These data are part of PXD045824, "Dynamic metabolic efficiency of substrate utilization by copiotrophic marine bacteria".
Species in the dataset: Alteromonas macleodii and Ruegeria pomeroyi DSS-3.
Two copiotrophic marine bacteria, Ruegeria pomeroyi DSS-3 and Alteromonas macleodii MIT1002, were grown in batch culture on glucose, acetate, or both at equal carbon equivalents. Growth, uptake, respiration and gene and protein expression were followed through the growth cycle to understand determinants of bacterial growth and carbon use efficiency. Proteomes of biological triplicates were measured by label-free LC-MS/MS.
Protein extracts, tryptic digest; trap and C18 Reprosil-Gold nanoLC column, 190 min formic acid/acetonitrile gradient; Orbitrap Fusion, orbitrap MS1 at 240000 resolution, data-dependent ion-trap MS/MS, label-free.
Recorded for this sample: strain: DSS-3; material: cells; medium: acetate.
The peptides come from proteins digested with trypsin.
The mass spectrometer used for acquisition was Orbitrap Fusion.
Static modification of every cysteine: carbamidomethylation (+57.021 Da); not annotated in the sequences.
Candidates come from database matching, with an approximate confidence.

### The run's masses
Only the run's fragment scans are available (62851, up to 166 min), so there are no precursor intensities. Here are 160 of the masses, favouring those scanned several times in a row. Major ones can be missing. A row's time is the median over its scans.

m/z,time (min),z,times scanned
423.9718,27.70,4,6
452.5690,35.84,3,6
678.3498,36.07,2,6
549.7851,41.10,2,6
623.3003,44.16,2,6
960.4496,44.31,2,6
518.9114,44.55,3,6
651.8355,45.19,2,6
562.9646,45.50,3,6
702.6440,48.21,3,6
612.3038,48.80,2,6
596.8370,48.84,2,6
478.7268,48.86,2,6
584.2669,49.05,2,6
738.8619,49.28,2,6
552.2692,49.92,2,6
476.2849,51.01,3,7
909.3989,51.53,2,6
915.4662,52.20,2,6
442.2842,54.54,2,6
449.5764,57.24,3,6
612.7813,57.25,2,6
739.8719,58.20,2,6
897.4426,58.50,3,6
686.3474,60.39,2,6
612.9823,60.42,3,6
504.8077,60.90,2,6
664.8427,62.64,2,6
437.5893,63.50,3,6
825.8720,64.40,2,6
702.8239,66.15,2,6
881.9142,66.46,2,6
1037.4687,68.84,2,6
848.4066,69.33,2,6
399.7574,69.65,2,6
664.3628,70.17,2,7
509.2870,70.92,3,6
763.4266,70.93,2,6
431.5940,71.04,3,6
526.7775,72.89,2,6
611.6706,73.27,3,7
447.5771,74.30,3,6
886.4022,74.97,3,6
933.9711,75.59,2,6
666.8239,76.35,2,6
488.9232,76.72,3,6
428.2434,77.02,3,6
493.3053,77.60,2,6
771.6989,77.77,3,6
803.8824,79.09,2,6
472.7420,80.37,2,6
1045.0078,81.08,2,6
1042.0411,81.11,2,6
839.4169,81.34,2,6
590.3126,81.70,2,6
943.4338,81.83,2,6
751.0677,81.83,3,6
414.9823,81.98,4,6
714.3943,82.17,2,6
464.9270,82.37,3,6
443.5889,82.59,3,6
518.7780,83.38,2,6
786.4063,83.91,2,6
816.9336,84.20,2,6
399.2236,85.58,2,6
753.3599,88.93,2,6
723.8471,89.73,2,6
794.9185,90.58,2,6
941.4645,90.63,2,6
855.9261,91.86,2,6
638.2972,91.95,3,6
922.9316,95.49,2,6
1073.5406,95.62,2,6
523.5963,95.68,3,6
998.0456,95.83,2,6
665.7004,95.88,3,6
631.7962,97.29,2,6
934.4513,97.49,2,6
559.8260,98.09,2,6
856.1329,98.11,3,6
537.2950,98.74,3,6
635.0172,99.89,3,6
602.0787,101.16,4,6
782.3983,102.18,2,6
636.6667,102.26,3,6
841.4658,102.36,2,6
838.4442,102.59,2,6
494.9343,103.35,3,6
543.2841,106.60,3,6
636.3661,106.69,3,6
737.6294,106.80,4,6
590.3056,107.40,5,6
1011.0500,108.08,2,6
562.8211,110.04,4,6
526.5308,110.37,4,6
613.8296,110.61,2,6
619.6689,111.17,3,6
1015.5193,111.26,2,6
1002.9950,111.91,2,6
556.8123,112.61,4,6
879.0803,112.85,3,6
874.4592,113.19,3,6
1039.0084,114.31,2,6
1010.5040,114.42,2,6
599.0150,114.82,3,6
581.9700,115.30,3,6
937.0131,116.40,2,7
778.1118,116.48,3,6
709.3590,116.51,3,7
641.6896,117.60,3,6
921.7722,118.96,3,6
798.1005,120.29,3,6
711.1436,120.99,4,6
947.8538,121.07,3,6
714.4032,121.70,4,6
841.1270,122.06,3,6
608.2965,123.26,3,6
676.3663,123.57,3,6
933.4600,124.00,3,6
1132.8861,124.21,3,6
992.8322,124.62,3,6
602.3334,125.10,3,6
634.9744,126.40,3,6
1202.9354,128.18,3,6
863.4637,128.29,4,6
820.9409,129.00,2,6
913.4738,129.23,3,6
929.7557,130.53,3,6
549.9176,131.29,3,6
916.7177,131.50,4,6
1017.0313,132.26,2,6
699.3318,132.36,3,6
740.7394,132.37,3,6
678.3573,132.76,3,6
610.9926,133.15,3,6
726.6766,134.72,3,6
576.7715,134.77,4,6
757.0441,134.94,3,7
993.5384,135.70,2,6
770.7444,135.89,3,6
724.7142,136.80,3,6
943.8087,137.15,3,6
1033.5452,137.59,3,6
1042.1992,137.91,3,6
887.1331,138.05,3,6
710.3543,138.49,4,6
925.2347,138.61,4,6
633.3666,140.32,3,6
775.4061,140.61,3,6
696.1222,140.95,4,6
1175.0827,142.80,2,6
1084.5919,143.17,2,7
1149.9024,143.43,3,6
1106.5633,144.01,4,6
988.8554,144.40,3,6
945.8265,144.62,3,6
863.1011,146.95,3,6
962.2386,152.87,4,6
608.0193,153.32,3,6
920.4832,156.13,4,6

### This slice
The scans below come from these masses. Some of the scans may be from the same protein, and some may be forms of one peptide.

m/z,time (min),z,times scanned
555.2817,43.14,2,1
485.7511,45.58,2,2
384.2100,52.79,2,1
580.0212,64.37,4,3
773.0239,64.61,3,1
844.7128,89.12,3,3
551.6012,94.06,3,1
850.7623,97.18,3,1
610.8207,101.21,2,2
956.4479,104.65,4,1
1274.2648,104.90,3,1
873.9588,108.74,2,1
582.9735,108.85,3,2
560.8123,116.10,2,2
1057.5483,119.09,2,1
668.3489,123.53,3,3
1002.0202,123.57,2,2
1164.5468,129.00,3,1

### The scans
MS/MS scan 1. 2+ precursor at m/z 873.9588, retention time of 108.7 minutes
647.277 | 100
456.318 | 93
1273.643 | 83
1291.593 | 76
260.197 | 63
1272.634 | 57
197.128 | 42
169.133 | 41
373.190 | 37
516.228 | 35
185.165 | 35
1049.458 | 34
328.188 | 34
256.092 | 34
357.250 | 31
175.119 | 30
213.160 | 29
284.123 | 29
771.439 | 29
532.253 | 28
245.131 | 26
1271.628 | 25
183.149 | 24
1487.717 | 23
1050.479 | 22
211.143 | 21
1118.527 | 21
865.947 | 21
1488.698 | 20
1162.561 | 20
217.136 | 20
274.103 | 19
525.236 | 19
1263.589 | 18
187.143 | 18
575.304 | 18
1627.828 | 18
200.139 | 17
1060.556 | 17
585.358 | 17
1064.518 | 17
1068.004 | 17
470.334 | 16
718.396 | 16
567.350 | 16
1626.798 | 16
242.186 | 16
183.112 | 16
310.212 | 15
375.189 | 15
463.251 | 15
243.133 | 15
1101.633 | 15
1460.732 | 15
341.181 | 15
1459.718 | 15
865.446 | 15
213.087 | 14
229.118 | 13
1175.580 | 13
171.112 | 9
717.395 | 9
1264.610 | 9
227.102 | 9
Marked peaks: 260.197 (y2 +LK) | 456.318 (y4 +PV) | 585.358 (y5 +E) | 532.253 (b4) | 647.277 (b5 +D) | 1049.458 (b9) | 525.236 (b9^2+) | 1162.561 (b10 +I) | 1291.593 (b11 +E) | 1487.717 (b13 +PV) | 242.186 (y2-H2O) | 567.350 (y5-H2O) | 516.228 (b9-H2O^2+) | 1459.718 (a13) | 865.446 (parent-NH3^2+) | 310.212 (internal PVL) | 865.947 (parent-NH3^2+ M+1) | 1460.732 (a13 M+1)
Best candidate: RPYDDPFSAIEPVLK
Confidence in the match: 0.90
Runners-up: none found
Source protein: Ser/Thr protein phosphatase family protein (SPO2953, Q5LP95)

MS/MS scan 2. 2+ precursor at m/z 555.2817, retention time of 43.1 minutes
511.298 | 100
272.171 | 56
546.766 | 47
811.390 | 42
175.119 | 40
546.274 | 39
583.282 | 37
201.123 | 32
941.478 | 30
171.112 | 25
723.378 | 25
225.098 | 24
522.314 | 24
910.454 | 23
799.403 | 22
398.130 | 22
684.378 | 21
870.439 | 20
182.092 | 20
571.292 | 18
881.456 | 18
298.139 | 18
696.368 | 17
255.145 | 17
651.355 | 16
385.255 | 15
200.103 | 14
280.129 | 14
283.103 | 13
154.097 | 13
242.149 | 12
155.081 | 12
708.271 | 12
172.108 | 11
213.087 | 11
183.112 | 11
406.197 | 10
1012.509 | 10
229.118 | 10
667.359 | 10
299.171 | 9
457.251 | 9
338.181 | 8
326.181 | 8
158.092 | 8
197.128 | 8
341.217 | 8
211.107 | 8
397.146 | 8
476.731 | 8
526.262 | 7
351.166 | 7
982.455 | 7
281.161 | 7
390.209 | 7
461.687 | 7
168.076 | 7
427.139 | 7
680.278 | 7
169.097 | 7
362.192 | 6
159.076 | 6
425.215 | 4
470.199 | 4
Marked peaks: 175.119 (y1 +R) | 272.171 (y2 +P) | 385.255 (y3 +L) | 522.314 (y4 +H) | 651.355 (y5 +E) | 326.181 (y5^2+) | 811.390 (y6 +C) | 406.197 (y6^2+) | 910.454 (y7 +V) | 200.103 (b2 +QA) | 299.171 (b3 +V) | 158.092 (y1-NH3) | 255.145 (y2-NH3) | 182.092 (b2-H2O) | 281.161 (b3-H2O) | 708.271 (b6-NH3) | 172.108 (a2) | 546.274 (parent-H2O^2+) | 546.766 (parent-NH3^2+) | 427.139 (internal CEH)
Best candidate: QAVCEHLPR
Confidence in the match: 0.99
Runners-up: none found
Source protein: Ser/Thr protein phosphatase family protein (SPO2953, Q5LP95)
Further peaks fit a co-eluting peptide: QGNDLGTSYR (2+, m/z 555.76): 338.181 (y2) | 425.215 (y3) | 526.262 (y4) | 583.282 (y5) | 696.368 (y6) | 982.455 (y9)

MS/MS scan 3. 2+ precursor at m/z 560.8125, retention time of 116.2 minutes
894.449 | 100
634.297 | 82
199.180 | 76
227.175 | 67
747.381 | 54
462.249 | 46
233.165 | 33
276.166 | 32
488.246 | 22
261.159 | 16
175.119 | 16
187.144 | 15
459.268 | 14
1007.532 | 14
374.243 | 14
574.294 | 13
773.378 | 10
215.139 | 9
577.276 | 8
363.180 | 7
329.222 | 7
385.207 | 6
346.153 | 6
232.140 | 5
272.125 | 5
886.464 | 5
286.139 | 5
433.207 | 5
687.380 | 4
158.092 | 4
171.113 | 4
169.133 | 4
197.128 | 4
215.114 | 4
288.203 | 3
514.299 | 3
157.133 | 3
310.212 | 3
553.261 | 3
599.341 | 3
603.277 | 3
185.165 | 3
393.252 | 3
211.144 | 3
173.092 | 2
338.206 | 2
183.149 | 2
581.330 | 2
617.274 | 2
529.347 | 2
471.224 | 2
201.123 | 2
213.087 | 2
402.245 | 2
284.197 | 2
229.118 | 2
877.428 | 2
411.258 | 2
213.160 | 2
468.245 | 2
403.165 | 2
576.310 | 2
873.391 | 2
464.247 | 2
Marked peaks: 175.119 (y1 +R) | 232.140 (y2 +G) | 363.180 (y3 +M) | 462.249 (y4 +V) | 577.276 (y5 +D) | 634.297 (y6 +G) | 747.381 (y7 +L) | 894.449 (y8 +F) | 1007.532 (y9 +L) | 227.175 (b2 +IL) | 374.243 (b3 +F) | 158.092 (y1-NH3) | 215.114 (y2-NH3) | 346.153 (y3-NH3) | 617.274 (y6-NH3) | 877.428 (y8-NH3) | 199.180 (a2) | 171.113 (internal LG) | 233.165 (internal LF-CO) | 261.159 (internal LF) | 272.125 (internal GDV) | 286.139 (internal LGD) | 385.207 (internal LGDV) | 403.165 (internal GDVM) | 433.207 (internal FLGD)
Best candidate: ILFLGDVMGR
Confidence in the match: 0.99
Runners-up: none found
Source protein: Ser/Thr protein phosphatase family protein (SPO2953, Q5LP95)

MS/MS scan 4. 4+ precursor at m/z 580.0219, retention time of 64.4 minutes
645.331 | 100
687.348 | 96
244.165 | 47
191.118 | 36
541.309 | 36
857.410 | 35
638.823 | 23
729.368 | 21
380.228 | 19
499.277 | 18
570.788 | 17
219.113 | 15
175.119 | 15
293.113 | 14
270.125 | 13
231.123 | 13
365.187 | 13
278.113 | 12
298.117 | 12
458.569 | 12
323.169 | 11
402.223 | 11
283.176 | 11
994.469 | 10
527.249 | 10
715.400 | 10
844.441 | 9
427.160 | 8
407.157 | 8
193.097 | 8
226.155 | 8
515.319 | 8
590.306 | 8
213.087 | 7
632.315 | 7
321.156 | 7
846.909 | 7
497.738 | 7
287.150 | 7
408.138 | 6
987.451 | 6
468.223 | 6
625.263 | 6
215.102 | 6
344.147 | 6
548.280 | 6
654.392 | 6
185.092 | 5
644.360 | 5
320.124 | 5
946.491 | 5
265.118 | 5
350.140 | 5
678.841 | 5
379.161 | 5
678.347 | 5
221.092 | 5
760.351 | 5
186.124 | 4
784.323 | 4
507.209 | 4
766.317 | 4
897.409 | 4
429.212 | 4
Marked peaks: 175.119 (y1 +R) | 548.280 (y5) | 645.331 (y6 +P) | 323.169 (y6^2+) | 760.351 (y7 +D) | 857.410 (y8 +P) | 429.212 (y8^2+) | 994.469 (y9 +H) | 497.738 (y9^2+) | 638.823 (y12^2+ +PGK) | 687.348 (y13^2+ +P) | 458.569 (y13^3+) | 846.909 (y16^2+ +FGD) | 219.113 (b2 +FA) | 625.263 (b6) | 678.347 (y13-H2O^2+) | 678.841 (y13-NH3^2+) | 191.118 (a2) | 185.092 (internal PS) | 186.124 (internal GK) | 193.097 (internal GY-CO) | 213.087 (internal DP) | 221.092 (internal GY) | 265.118 (internal YE-CO) | 278.113 (internal GGY) | 283.176 (internal PGK) | 293.113 (internal YE) | 320.124 (internal FGD) | 380.228 (internal PPGK) | 407.157 (internal GGYE) | 632.315 (internal PGKHPD)
Best candidate: FAGGYEFGDPPGKHPDPSGQTR
Confidence in the match: 0.99
Runners-up: none found
Source protein: Uncharacterized protein (SPO0628a, V5UYD9)

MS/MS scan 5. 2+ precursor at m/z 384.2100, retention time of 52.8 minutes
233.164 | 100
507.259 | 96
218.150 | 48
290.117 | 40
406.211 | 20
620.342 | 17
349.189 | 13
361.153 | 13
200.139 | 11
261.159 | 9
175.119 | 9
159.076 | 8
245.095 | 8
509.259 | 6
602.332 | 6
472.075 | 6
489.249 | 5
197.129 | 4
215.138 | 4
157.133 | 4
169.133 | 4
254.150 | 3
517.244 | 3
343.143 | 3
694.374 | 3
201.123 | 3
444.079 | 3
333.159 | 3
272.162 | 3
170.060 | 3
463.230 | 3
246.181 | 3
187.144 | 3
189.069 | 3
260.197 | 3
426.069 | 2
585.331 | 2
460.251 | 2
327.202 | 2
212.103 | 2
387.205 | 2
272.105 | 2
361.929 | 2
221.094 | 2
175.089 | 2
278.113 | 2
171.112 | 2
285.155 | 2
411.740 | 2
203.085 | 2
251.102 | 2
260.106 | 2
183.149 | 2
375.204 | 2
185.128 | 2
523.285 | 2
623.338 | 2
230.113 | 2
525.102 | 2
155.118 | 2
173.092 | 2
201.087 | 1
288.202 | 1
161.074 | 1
Marked peaks: 218.150 (y2 +AK) | 349.189 (y3 +M) | 406.211 (y4 +G) | 507.259 (y5 +T) | 620.342 (y6 +I) | 261.159 (b2 +FI) | 200.139 (y2-H2O) | 201.123 (y2-NH3) | 489.249 (y5-H2O) | 602.332 (y6-H2O) | 233.164 (a2) | 375.204 (parent-H2O^2+) | 159.076 (internal TG) | 161.074 (internal GM-CO) | 175.089 (internal MA-CO) | 187.144 (internal IT-CO) | 189.069 (internal GM) | 197.129 (internal IT-H2O) | 203.085 (internal MA) | 215.138 (internal IT) | 254.150 (internal ITG-H2O) | 260.106 (internal GMA) | 272.105 (internal TGM-H2O) | 272.162 (internal ITG) | 290.117 (internal TGM) | 361.153 (internal TGMA)
Best candidate: FITGMAK
Confidence in the match: 0.99
Runners-up: none found
Source protein: Ser/Thr protein phosphatase family protein (SPO2953, Q5LP95)

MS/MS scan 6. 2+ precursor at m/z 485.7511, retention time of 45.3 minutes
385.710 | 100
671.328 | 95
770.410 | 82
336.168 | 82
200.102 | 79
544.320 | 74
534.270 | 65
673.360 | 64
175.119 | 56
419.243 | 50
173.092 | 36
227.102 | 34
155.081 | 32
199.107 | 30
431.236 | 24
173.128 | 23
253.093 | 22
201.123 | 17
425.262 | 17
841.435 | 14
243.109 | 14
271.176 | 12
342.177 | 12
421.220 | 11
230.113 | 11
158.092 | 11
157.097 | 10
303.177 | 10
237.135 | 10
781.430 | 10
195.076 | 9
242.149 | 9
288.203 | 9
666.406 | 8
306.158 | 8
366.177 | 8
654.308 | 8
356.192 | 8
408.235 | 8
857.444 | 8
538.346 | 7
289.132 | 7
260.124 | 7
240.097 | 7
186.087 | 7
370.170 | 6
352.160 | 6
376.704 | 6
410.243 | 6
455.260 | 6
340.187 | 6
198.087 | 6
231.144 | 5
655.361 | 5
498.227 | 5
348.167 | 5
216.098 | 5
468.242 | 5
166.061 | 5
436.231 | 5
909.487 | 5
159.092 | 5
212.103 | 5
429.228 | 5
Marked peaks: 173.092 (y2 +GP) | 260.124 (y3 +S) | 157.097 (b2 +VG) | 342.177 (b4 +GQ) | 455.260 (b5 +L) | 155.081 (y2-H2O) | 370.170 (y4-H2O) | 498.227 (y5-H2O)
Best candidate: VGGQLQQSGP
Confidence in the match: 0.90
Runners-up: none found
Source protein: Ser/Thr protein phosphatase family protein (SPO2953, Q5LP95)
Further peaks fit a co-eluting peptide: GAAVHDLMR (2+, m/z 485.25): 175.119 (y1) | 200.102 (b3) | 306.158 (y2) | 419.243 (y3) | 436.231 (b5) | 534.270 (y4) | 671.328 (y5) | 841.435 (y7)

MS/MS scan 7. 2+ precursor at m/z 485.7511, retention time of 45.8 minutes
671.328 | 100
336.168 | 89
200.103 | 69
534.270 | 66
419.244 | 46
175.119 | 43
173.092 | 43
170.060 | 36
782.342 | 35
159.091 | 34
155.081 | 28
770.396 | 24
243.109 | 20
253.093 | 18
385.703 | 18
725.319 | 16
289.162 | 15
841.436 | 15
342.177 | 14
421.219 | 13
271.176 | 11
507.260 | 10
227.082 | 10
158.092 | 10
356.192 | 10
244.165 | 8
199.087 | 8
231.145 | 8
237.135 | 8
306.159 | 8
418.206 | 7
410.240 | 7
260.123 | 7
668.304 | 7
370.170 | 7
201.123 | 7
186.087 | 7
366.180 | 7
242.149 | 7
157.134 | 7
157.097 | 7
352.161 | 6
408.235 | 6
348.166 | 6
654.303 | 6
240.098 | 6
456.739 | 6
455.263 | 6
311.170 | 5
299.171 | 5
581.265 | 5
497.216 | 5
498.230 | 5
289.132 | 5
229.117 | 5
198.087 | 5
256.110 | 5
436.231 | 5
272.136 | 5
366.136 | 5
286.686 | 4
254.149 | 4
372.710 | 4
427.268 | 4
Same precursor as scan 6. Shared peaks include scan 6's b2, b4, b5, y2 and y3.
Marked peaks: 173.092 (y2 +GP) | 260.123 (y3 +S) | 157.097 (b2 +VG) | 342.177 (b4 +GQ) | 455.263 (b5 +L) | 155.081 (y2-H2O) | 370.170 (y4-H2O) | 498.230 (y5-H2O) | 427.268 (a5)
Best candidate: VGGQLQQSGP
Confidence in the match: 0.90
Runners-up: none found
Source protein: Ser/Thr protein phosphatase family protein (SPO2953, Q5LP95)
Further peaks fit a co-eluting peptide: GAAVHDLMR (2+, m/z 485.25): 175.119 (y1) | 200.103 (b3) | 299.171 (b4) | 306.159 (y2) | 419.244 (y3) | 436.231 (b5) | 534.270 (y4) | 671.328 (y5) | 770.396 (y6) | 841.436 (y7)

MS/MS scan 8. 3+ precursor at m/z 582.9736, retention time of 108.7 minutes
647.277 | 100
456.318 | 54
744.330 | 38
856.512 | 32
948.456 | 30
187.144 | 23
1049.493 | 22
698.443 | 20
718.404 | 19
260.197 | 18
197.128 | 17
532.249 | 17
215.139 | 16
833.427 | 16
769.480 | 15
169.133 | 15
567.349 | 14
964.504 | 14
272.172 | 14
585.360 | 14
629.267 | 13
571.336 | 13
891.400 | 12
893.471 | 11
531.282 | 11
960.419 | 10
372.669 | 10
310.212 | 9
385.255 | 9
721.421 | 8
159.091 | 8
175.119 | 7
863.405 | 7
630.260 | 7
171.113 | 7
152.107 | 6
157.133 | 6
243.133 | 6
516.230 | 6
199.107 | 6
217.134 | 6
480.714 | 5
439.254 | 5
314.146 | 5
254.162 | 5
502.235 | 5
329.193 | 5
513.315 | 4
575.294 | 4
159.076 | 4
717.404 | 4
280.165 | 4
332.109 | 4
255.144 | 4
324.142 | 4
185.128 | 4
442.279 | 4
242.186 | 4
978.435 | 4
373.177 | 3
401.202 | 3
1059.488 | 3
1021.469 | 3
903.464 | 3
The same neutral mass as scan 1, in a different charge state and at about the same time. Recurring here: scan 1's b4, b5, y2, y4 and y5.
Marked peaks: 260.197 (y2 +LK) | 456.318 (y4 +PV) | 585.360 (y5 +E) | 698.443 (y6 +I) | 769.480 (y7 +A) | 856.512 (y8 +S) | 254.162 (b2 +RP) | 532.249 (b4 +YD) | 647.277 (b5 +D) | 324.142 (b5^2+) | 744.330 (b6 +P) | 372.669 (b6^2+) | 891.400 (b7 +F) | 978.435 (b8 +S) | 242.186 (y2-H2O) | 567.349 (y5-H2O) | 629.267 (b5-H2O) | 960.419 (b8-H2O) | 480.714 (b8-H2O^2+) | 516.230 (b9-H2O^2+) | 863.405 (a7) | 157.133 (internal AI-CO) | 159.076 (internal SA) | 169.133 (internal PV-CO) | 185.128 (internal AI) | 197.128 (internal PV) | 215.139 (internal IE-CO) | 243.133 (internal IE) | 310.212 (internal PVL) | 401.202 (internal SAIE) | 439.254 (internal IEPV)
Best candidate: RPYDDPFSAIEPVLK
Confidence in the match: 0.99
Runners-up: none found
Source protein: Ser/Thr protein phosphatase family protein (SPO2953, Q5LP95)

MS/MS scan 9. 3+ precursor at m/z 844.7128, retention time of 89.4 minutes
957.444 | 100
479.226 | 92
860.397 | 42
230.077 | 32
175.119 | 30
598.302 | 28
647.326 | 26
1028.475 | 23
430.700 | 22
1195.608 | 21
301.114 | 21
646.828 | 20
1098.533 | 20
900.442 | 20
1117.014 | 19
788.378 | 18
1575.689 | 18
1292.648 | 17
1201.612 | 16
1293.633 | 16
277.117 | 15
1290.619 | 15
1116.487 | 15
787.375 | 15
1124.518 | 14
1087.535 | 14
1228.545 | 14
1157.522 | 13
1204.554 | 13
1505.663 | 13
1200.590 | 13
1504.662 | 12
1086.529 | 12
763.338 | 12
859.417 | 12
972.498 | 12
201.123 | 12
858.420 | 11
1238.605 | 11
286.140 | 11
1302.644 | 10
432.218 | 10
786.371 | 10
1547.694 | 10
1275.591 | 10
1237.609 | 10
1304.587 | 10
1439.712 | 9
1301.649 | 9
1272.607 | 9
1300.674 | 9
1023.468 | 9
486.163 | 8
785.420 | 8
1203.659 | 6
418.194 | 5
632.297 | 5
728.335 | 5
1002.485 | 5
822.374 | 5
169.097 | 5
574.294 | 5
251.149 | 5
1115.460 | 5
Marked peaks: 175.119 (y1 +R) | 432.218 (y3 +QE) | 632.297 (y5 +AE) | 763.338 (y6 +M) | 860.397 (y7 +P) | 430.700 (y7^2+) | 957.444 (y8 +P) | 479.226 (y8^2+) | 1028.475 (y9 +A) | 1157.522 (y10 +E) | 1304.587 (y11 +F) | 230.077 (b2 +ND) | 301.114 (b3 +A) | 1115.460 (b10) | 1228.545 (b11 +L) | 1504.662 (b13 +FE) | 1575.689 (b14 +A) | 1547.694 (a14) | 169.097 (internal AP) | 201.123 (internal SL) | 277.117 (internal FE) | 1505.663 (b13 M+1)
Best candidate: NDAPEDRTESLFEAPPMAEQER
Confidence in the match: 0.99
Runners-up: none found
Source protein: Segregation and condensation protein B (scpB, Q5LQJ0)

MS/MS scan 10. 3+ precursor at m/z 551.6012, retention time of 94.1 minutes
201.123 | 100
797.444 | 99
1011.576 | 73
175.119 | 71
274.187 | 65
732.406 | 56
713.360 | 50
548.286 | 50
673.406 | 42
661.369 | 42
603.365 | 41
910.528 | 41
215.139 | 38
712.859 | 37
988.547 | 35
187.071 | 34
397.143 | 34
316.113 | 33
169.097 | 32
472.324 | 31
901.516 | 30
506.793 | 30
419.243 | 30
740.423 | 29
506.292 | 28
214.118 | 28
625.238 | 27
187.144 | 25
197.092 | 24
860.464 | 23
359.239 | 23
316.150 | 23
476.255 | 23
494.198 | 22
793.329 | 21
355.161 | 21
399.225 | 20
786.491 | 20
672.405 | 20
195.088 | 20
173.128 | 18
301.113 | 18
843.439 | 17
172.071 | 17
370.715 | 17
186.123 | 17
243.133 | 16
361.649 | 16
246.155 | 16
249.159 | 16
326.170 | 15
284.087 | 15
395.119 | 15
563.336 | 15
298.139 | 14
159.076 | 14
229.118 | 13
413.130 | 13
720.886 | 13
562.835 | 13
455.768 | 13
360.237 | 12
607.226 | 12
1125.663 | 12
Marked peaks: 175.119 (y1 +R) | 419.243 (y3 +ML) | 548.286 (y4 +E) | 661.369 (y5 +L) | 732.406 (y6 +A) | 860.464 (y7 +Q) | 625.238 (b6) | 361.649 (b7^2+ +P) | 793.329 (b8 +A) | 843.439 (y7-NH3) | 607.226 (b6-H2O) | 397.143 (internal HGSD) | 494.198 (internal PHGSD)
Best candidate: MPHGSDPAQALEMLR
Confidence in the match: 0.99
Runners-up: none found
Source protein: Segregation and condensation protein B (scpB, Q5LQJ0)
Further peaks fit a co-eluting peptide: VNGEEITLGHMIIAR (3+, m/z 551.63): 214.118 (b2) | 246.155 (y2) | 359.239 (y3) | 472.324 (y4) | 603.365 (y5) | 740.423 (y6) | 797.444 (y7) | 910.528 (y8) | 1011.576 (y9)

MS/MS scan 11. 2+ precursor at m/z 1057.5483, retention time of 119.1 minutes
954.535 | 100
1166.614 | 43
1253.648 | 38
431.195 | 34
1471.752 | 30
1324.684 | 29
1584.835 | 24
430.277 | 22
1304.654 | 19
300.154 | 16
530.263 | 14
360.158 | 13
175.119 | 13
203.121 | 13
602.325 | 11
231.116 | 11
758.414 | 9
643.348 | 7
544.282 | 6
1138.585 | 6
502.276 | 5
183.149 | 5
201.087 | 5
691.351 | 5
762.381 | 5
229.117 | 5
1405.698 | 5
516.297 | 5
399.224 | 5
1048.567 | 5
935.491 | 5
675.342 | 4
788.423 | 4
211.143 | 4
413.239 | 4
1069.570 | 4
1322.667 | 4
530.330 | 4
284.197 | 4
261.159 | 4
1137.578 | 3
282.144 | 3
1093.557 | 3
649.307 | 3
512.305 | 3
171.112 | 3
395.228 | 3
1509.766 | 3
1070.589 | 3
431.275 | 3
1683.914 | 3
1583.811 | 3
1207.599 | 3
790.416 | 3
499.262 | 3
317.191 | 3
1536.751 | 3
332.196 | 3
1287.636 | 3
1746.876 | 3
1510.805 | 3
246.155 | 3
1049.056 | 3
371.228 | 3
Marked peaks: 175.119 (y1 +R) | 246.155 (y2 +A) | 317.191 (y3 +A) | 430.277 (y4 +L) | 602.325 (y6 +GD) | 758.414 (y8 +GV) | 954.535 (y10 +PV) | 1069.570 (y11 +D) | 1166.614 (y12 +P) | 1253.648 (y13 +S) | 1324.684 (y14 +A) | 1471.752 (y15 +F) | 1584.835 (y16 +L) | 1683.914 (y17 +V) | 231.116 (b2 +MV) | 360.158 (b3 +E) | 431.195 (b4 +A) | 530.263 (b5 +V) | 643.348 (b6 +L) | 790.416 (b7 +F) | 203.121 (a2) | 171.112 (internal AV) | 201.087 (internal EA) | 229.117 (internal VE) | 261.159 (internal LF) | 282.144 (internal VEA-H2O) | 284.197 (internal AVL) | 300.154 (internal VEA) | 332.196 (internal LFA) | 399.224 (internal VEAV) | 413.239 (internal EAVL)
Best candidate: MVEAVLFASPDPVGVGDLAAR
Confidence in the match: 0.99
Runners-up: none found
Source protein: Segregation and condensation protein B (scpB, Q5LQJ0)

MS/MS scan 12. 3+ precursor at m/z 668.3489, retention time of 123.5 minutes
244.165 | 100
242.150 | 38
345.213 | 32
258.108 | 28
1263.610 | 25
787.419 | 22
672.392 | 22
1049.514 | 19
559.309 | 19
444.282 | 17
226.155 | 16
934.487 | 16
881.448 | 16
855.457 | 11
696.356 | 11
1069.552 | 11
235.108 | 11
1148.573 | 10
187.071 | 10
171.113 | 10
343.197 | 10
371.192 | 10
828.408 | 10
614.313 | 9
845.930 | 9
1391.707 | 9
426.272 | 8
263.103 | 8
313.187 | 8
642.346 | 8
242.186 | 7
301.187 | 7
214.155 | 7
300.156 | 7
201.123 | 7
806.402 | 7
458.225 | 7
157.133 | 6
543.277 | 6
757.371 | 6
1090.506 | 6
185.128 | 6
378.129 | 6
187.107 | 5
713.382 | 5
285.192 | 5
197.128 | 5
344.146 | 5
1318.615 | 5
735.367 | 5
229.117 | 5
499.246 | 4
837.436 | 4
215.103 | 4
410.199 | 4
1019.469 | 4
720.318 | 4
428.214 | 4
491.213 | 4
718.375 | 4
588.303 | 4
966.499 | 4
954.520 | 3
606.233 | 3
Marked peaks: 244.165 (y2 +PK) | 345.213 (y3 +T) | 444.282 (y4 +V) | 559.309 (y5 +D) | 672.392 (y6 +L) | 787.419 (y7 +D) | 934.487 (y8 +F) | 1049.514 (y9 +D) | 1148.573 (y10 +V) | 1263.610 (y11 +D) | 1391.707 (y12 +K) | 696.356 (y12^2+) | 845.930 (y15^2+ +DAL) | 881.448 (y16^2+ +A) | 966.499 (y18^2+ +GI) | 242.150 (b3 +AGI) | 313.187 (b4 +A) | 428.214 (b5 +D) | 499.246 (b6 +A) | 855.457 (b9 +LKD) | 954.520 (b10 +V) | 1069.552 (b11 +D) | 226.155 (y2-H2O) | 426.272 (y4-H2O) | 410.199 (b5-H2O) | 214.155 (a3) | 285.192 (a4) | 157.133 (internal IA-CO) | 171.113 (internal GI) | 185.128 (internal IA) | 187.071 (internal AD) | 187.107 (internal DV-CO) | 201.123 (internal VT) | 215.103 (internal DV) | 229.117 (internal DL) | 235.108 (internal DF-CO) | 242.186 (internal LK) | 258.108 (internal ADA) | 263.103 (internal DF) | 300.156 (internal IAD) | 343.197 (internal KDV) | 344.146 (internal DLD) | 371.192 (internal IADA) | 378.129 (internal DFD) | 458.225 (internal KDVD) | 491.213 (internal DFDL)
Best candidate: AGIADALKDVDFDLDVTPK
Confidence in the match: 0.99
Runners-up: none found
Source protein: Uncharacterized protein (SPO0628a, V5UYD9)

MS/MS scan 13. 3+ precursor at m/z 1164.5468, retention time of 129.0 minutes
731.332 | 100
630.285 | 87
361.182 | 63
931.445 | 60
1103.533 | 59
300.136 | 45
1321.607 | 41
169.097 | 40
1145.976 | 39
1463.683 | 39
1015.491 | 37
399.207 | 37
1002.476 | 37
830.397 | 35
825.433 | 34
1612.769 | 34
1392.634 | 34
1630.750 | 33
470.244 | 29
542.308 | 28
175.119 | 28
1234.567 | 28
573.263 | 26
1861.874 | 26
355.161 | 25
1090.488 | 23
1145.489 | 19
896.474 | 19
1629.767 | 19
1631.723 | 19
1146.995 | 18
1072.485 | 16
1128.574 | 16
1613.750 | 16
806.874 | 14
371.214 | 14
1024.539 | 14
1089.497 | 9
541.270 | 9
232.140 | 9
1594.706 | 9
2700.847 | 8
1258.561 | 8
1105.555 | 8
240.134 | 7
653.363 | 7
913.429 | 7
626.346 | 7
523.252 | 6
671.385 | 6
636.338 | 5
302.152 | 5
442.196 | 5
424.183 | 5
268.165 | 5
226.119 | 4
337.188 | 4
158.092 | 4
Marked peaks: nothing assigned
Best candidate: unassigned
Some peaks fit a peptide that may have been co-isolated: ATLTGNLCNGSPAADSVPAMVAASMTATVTGPDGER (3+, m/z 1164.21): 175.119 (y1) | 361.182 (y3) | 573.263 (y5) | 630.285 (y6) | 731.332 (y7) | 830.397 (y8) | 931.445 (y9) | 1089.497 (b11) | 1103.533 (y11) | 1234.567 (y12) | 1321.607 (y13) | 1392.634 (y14) | 1463.683 (y15) | 1861.874 (y19)

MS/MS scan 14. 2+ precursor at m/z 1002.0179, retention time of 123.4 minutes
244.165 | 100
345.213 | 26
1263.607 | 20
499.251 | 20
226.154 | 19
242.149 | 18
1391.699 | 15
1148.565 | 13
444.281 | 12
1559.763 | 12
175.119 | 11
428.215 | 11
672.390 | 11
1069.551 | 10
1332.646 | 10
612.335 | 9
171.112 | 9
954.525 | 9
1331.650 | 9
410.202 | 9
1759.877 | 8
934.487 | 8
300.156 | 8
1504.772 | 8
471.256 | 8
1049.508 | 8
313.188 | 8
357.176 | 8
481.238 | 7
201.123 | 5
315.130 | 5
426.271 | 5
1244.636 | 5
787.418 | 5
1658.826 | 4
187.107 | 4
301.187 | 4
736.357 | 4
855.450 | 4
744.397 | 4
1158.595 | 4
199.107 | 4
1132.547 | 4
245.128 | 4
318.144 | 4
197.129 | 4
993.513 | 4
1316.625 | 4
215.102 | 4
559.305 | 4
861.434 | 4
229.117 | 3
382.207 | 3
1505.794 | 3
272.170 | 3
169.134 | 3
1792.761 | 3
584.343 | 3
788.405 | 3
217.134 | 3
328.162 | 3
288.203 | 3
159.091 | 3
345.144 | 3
The same neutral mass as scan 12, at another charge and at about the same time. The peaks in common include scan 12's y5, y6, y7, y8, y9, y10, y11 and y12.
Marked peaks: 244.165 (y2 +PK) | 345.213 (y3 +T) | 444.281 (y4 +V) | 559.305 (y5 +D) | 672.390 (y6 +L) | 787.418 (y7 +D) | 934.487 (y8 +F) | 1049.508 (y9 +D) | 1148.565 (y10 +V) | 1263.607 (y11 +D) | 1391.699 (y12 +K) | 1504.772 (y13 +L) | 788.405 (y14^2+ +A) | 242.149 (b3 +AGI) | 313.188 (b4 +A) | 428.215 (b5 +D) | 499.251 (b6 +A) | 612.335 (b7 +L) | 855.450 (b9 +KD) | 954.525 (b10 +V) | 1069.551 (b11 +D) | 1331.650 (b13 +FD) | 1559.763 (b15 +LD) | 1658.826 (b16 +V) | 1759.877 (b17 +T) | 226.154 (y2-H2O) | 426.271 (y4-H2O) | 410.202 (b5-H2O) | 481.238 (b6-H2O) | 471.256 (a6) | 584.343 (a7) | 993.513 (parent-NH3^2+) | 171.112 (internal GI) | 187.107 (internal DV-CO) | 199.107 (internal TP) | 201.123 (internal VT) | 215.102 (internal DV) | 229.117 (internal DL) | 300.156 (internal IAD) | 357.176 (internal GIAD) | 1332.646 (b13 M+1)
Best candidate: AGIADALKDVDFDLDVTPK
Confidence in the match: 0.99
Runners-up: none found
Source protein: Uncharacterized protein (SPO0628a, V5UYD9)

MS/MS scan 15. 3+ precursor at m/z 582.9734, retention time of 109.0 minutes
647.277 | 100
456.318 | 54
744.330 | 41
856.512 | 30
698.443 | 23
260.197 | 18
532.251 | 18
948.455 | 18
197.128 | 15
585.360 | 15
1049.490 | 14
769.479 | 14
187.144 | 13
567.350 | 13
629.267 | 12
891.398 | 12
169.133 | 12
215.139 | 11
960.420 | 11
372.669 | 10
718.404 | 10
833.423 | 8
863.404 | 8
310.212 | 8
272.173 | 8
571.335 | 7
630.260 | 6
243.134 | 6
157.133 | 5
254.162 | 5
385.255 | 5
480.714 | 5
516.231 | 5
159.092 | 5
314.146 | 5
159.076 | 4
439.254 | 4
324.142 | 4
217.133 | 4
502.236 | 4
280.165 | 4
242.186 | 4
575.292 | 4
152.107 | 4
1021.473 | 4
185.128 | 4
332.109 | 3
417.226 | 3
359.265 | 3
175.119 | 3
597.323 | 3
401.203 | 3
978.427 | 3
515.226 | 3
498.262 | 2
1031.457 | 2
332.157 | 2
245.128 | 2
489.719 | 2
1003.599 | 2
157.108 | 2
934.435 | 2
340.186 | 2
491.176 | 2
Same precursor as scan 8 and at about the same time. Shared peaks include scan 8's b7, b8, y2, y4, y5, y6, y7 and y8.
Marked peaks: 260.197 (y2 +LK) | 359.265 (y3 +V) | 456.318 (y4 +P) | 585.360 (y5 +E) | 698.443 (y6 +I) | 769.479 (y7 +A) | 856.512 (y8 +S) | 254.162 (b2 +RP) | 417.226 (b3 +Y) | 532.251 (b4 +D) | 647.277 (b5 +D) | 324.142 (b5^2+) | 744.330 (b6 +P) | 372.669 (b6^2+) | 891.398 (b7 +F) | 978.427 (b8 +S) | 489.719 (b8^2+) | 242.186 (y2-H2O) | 567.350 (y5-H2O) | 515.226 (b4-NH3) | 629.267 (b5-H2O) | 960.420 (b8-H2O) | 480.714 (b8-H2O^2+) | 1031.457 (b9-H2O) | 516.231 (b9-H2O^2+) | 863.404 (a7) | 157.133 (internal AI-CO) | 159.076 (internal SA) | 169.133 (internal PV-CO) | 185.128 (internal AI) | 197.128 (internal PV) | 215.139 (internal IE-CO) | 217.133 (internal PF-CO) | 243.134 (internal IE) | 245.128 (internal PF) | 310.212 (internal PVL) | 332.157 (internal PFS) | 340.186 (internal IEP) | 401.203 (internal SAIE) | 439.254 (internal IEPV) | 491.176 (internal PYDD)
Best candidate: RPYDDPFSAIEPVLK
Confidence in the match: 0.99
Runners-up: none found
Source protein: Ser/Thr protein phosphatase family protein (SPO2953, Q5LP95)

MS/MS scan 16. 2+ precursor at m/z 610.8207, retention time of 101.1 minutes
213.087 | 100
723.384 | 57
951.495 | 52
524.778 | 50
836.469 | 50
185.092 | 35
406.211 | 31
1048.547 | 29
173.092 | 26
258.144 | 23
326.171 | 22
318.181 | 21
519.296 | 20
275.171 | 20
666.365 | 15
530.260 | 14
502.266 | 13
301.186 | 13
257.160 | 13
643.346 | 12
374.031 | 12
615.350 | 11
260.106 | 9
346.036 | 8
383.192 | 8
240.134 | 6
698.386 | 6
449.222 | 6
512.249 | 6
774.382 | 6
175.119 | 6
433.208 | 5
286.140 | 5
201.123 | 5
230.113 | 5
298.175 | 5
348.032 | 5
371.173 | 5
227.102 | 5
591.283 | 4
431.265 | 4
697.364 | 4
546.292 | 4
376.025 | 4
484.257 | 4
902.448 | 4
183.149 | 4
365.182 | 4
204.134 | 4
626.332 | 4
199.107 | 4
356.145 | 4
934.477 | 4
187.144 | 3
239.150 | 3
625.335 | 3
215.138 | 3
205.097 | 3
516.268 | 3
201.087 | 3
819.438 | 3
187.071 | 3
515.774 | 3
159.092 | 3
Marked peaks: 275.171 (y2 +QK) | 406.211 (y3 +M) | 519.296 (y4 +L) | 666.365 (y5 +F) | 723.384 (y6 +G) | 836.469 (y7 +L) | 951.495 (y8 +D) | 1048.547 (y9 +P) | 524.778 (y9^2+) | 173.092 (b2 +TA) | 257.160 (y2-H2O) | 258.144 (y2-NH3) | 502.266 (y4-NH3) | 819.438 (y7-NH3) | 934.477 (y8-NH3) | 515.774 (y9-H2O^2+) | 516.268 (y9-NH3^2+) | 185.092 (internal PD-CO) | 205.097 (internal GF) | 213.087 (internal PD) | 260.106 (internal MQ) | 286.140 (internal DLG) | 318.181 (internal LGF) | 326.171 (internal PDL) | 383.192 (internal PDLG) | 431.265 (internal LGFL) | 433.208 (internal DLGF) | 449.222 (internal GFLM) | 530.260 (internal PDLGF) | 643.346 (internal PDLGFL)
Best candidate: TAPDLGFLMQK
Confidence in the match: 0.99
Runners-up: none found
Source protein: Segregation and condensation protein B (scpB, Q5LQJ0)

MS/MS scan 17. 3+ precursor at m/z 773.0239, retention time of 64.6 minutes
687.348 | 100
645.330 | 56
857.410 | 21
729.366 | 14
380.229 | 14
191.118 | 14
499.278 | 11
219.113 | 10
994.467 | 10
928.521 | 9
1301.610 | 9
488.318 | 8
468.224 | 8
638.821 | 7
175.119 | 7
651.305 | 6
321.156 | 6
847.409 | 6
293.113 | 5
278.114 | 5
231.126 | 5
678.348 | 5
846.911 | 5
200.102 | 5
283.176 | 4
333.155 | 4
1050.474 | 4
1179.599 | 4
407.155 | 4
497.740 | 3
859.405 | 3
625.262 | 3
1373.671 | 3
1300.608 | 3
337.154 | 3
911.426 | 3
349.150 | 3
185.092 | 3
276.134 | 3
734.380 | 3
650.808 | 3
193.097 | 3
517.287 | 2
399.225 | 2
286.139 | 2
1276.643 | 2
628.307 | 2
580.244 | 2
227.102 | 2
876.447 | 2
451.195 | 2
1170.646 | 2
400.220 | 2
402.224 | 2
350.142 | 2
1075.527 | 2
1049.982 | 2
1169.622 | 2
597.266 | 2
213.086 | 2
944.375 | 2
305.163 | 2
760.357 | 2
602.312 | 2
The same neutral mass as scan 4, at another charge and at about the same time. The peaks in common include scan 4's y6, y7, y8, y9, y9^2+, y12^2+, y13^2+ and y16^2+.
Marked peaks: 175.119 (y1 +R) | 231.126 (y4^2+ +GQT) | 645.330 (y6 +PS) | 760.357 (y7 +D) | 857.410 (y8 +P) | 994.467 (y9 +H) | 497.740 (y9^2+) | 1276.643 (y12 +PGK) | 638.821 (y12^2+) | 687.348 (y13^2+ +P) | 846.911 (y16^2+ +FGD) | 911.426 (y17^2+ +E) | 1049.982 (y20^2+ +GGY) | 219.113 (b2 +FA) | 276.134 (b3 +G) | 333.155 (b4 +G) | 625.262 (b6 +YE) | 944.375 (b9 +FGD) | 628.307 (y6-NH3) | 678.348 (y13-H2O^2+) | 191.118 (a2) | 305.163 (a4) | 597.266 (a6) | 185.092 (internal PS) | 213.086 (internal DP) | 278.114 (internal GGY) | 283.176 (internal PGK) | 293.113 (internal YE) | 349.150 (internal AGGY) | 380.229 (internal PPGK) | 407.155 (internal GGYE) | 517.287 (internal PPGKH) | 847.409 (y16^2+ M+1)
Best candidate: FAGGYEFGDPPGKHPDPSGQTR
Confidence in the match: 0.99
Runners-up: none found
Source protein: Uncharacterized protein (SPO0628a, V5UYD9)

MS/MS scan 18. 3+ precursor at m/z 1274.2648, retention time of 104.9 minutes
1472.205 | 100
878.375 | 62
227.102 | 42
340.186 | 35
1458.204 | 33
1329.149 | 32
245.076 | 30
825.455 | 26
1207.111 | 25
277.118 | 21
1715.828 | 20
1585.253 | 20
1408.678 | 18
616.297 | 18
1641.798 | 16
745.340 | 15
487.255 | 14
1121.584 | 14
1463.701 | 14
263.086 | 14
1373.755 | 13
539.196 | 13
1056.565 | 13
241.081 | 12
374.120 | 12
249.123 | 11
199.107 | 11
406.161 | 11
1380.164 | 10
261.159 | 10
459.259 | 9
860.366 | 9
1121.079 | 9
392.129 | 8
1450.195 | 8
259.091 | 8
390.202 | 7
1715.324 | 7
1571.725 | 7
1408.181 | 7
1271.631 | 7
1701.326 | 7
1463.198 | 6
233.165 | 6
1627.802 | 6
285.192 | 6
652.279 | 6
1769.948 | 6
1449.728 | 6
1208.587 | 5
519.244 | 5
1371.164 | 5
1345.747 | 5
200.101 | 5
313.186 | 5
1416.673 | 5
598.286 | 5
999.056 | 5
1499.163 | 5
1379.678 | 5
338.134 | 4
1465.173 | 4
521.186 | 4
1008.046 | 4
Marked peaks: 263.086 (y2 +ED) | 392.129 (y3 +E) | 539.196 (y4 +F) | 652.279 (y5 +L) | 878.375 (y7 +PE) | 200.101 (b3 +AAG) | 313.186 (b4 +L) | 825.455 (b8) | 1373.755 (b14) | 1769.948 (b18) | 999.056 (b20^2+ +AR) | 1056.565 (b21^2+ +D) | 1121.079 (b22^2+ +E) | 1207.111 (b24^2+ +GD) | 1271.631 (b25^2+ +E) | 1329.149 (b26^2+ +D) | 1379.678 (b27^2+ +T) | 1408.181 (b28^2+ +G) | 1472.205 (b29^2+ +Q) | 1585.253 (b31^2+ +PE) | 1641.798 (b32^2+ +L) | 1715.324 (b33^2+ +F) | 245.076 (y2-H2O) | 374.120 (y3-H2O) | 521.186 (y4-H2O) | 860.366 (y7-H2O) | 1371.164 (b27-NH3^2+) | 1463.198 (b29-H2O^2+) | 1463.701 (b29-NH3^2+) | 285.192 (a4) | 1345.747 (a14) | 199.107 (internal PE-CO) | 227.102 (internal PE) | 233.165 (internal LF-CO) | 241.081 (internal EE-H2O) | 249.123 (internal FE-CO) | 259.091 (internal EE) | 261.159 (internal LF) | 277.118 (internal FE) | 340.186 (internal PEL) | 390.202 (internal ELF) | 406.161 (internal FEE) | 487.255 (internal PELF) | 519.244 (internal ELFE) | 616.297 (internal PELFE) | 745.340 (internal PELFEE) | 1121.584 (b22^2+ M+1) | 1408.678 (b28^2+ M+1) | 1715.828 (b33^2+ M+1)
Best candidate: AAGLLENRPPPGSLPIGEARDEGDEDTGQPELFEED
Confidence in the match: 0.99
Runners-up: none found
Source protein: Segregation and condensation protein B (scpB, Q5LQJ0)

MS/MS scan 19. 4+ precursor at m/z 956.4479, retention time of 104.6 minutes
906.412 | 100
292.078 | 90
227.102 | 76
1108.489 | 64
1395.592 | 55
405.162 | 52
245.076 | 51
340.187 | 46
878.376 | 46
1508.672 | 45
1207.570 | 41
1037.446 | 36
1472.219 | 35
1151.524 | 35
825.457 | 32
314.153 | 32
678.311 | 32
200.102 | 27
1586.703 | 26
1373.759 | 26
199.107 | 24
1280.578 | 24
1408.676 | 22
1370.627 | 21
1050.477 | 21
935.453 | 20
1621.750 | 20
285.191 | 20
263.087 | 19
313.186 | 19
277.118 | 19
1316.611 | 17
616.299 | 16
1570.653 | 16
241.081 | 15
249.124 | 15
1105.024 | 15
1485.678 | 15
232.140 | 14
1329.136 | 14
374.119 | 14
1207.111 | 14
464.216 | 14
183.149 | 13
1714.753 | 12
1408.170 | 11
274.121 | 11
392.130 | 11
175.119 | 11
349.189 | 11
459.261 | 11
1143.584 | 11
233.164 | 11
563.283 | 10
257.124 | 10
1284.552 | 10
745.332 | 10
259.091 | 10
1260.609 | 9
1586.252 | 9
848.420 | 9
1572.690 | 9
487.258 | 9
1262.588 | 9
Marked peaks: 263.087 (y2 +ED) | 392.130 (y3 +E) | 878.376 (y7) | 200.102 (b3 +AAG) | 313.186 (b4 +L) | 825.457 (b8) | 1373.759 (b14) | 1207.111 (b24^2+) | 1329.136 (b26^2+ +ED) | 1408.170 (b28^2+ +TG) | 1472.219 (b29^2+ +Q) | 245.076 (y2-H2O) | 374.119 (y3-H2O) | 285.191 (a4) | 340.187 (internal PEL) | 349.189 (internal PPPG) | 487.258 (internal PELF) | 616.299 (internal PELFE) | 1408.676 (b28^2+ M+1)
Best candidate: AAGLLENRPPPGSLPIGEARDEGDEDTGQPELFEED via the M+2 peak
Confidence in the match: 0.85
Runners-up: none found
Source protein: Segregation and condensation protein B (scpB, Q5LQJ0)

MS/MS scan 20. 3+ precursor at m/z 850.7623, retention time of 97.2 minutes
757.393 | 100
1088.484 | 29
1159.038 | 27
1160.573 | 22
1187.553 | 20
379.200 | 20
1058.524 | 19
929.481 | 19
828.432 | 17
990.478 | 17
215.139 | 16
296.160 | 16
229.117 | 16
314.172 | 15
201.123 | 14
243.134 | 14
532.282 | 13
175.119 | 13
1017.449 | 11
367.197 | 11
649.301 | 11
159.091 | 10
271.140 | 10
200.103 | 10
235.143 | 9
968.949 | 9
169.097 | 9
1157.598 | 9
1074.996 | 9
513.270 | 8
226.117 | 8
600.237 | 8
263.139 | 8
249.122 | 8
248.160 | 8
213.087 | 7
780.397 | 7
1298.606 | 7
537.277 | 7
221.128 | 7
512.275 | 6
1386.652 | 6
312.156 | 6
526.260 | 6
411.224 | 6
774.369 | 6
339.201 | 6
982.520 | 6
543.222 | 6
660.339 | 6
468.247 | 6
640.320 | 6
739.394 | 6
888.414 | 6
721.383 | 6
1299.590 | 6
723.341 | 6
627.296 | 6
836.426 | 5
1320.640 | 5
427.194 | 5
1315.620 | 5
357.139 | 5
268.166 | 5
Marked peaks: 175.119 (y1 +R) | 532.282 (y6) | 660.339 (y7 +Q) | 757.393 (y8 +P) | 379.200 (y8^2+) | 828.432 (y9 +A) | 929.481 (y10 +T) | 1058.524 (y11 +E) | 1157.598 (y12 +V) | 1320.640 (y13 +Y) | 249.122 (b2 +FT) | 221.128 (a2) | 200.103 (internal GAA) | 339.201 (internal PALG) | 468.247 (internal PALGE)
Best candidate: FTPALGEATVSGVYVETAPQGGAATR
Confidence in the match: 0.90
Runners-up: none found
Source protein: Ser/Thr protein phosphatase family protein (SPO2953, Q5LP95)
Further peaks fit a co-eluting peptide: ELAAQVAENFDTYTK (2+, m/z 850.41): 243.134 (b2) | 248.160 (y2) | 314.172 (b3) | 411.224 (y3) | 513.270 (b5) | 627.296 (y5) | 774.369 (y6) | 1017.449 (y8) | 1088.484 (y9) | 1187.553 (y10) | 1315.620 (y11) | 1386.652 (y12)

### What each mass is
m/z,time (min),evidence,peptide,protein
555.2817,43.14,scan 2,QAVCEHLPR,Ser/Thr protein phosphatase family protein (Q5LP95)
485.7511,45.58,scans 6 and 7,VGGQLQQSGP,Ser/Thr protein phosphatase family protein (Q5LP95)
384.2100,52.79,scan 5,FITGMAK,Ser/Thr protein phosphatase family protein (Q5LP95)
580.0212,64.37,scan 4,FAGGYEFGDPPGKHPDPSGQTR,Uncharacterized protein (V5UYD9)
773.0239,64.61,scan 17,FAGGYEFGDPPGKHPDPSGQTR,Uncharacterized protein (V5UYD9)
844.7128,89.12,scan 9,NDAPEDRTESLFEAPPMAEQER,scpB
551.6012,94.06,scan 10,MPHGSDPAQALEMLR,scpB
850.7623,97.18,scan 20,FTPALGEATVSGVYVETAPQGGAATR,Ser/Thr protein phosphatase family protein (Q5LP95)
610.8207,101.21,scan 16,TAPDLGFLMQK,scpB
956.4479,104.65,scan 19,AAGLLENRPPPGSLPIGEARDEGDEDTGQPELFEED via the M+2 peak,scpB
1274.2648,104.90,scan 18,AAGLLENRPPPGSLPIGEARDEGDEDTGQPELFEED,scpB
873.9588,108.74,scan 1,RPYDDPFSAIEPVLK,Ser/Thr protein phosphatase family protein (Q5LP95)
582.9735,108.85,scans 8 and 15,RPYDDPFSAIEPVLK,Ser/Thr protein phosphatase family protein (Q5LP95)
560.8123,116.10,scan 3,ILFLGDVMGR,Ser/Thr protein phosphatase family protein (Q5LP95)
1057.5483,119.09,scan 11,MVEAVLFASPDPVGVGDLAAR,scpB
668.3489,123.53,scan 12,AGIADALKDVDFDLDVTPK,Uncharacterized protein (V5UYD9)
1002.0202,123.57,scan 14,AGIADALKDVDFDLDVTPK,Uncharacterized protein (V5UYD9)
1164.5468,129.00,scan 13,unassigned,-

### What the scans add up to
- Scans 1, 2, 3, 5, 6, 7, 8, 15 and 20: 6 peptides of Ser/Thr protein phosphatase family protein (SPO2953, Q5LP95). These scans cover residues 3-12, 16-24, 124-138, 221-227, 230-255 and 261-270 of its 270 residues.
- Scans 4, 12, 14 and 17: 2 peptides of Uncharacterized protein (SPO0628a, V5UYD9). These scans cover residues 53-71 and 170-191 of its 198 residues.
- Scans 9, 10, 11, 16, 18 and 19: 5 peptides of Segregation and condensation protein B (scpB, Q5LQJ0). These scans cover residues 2-59, 80-90 and 183-218 of its 218 residues.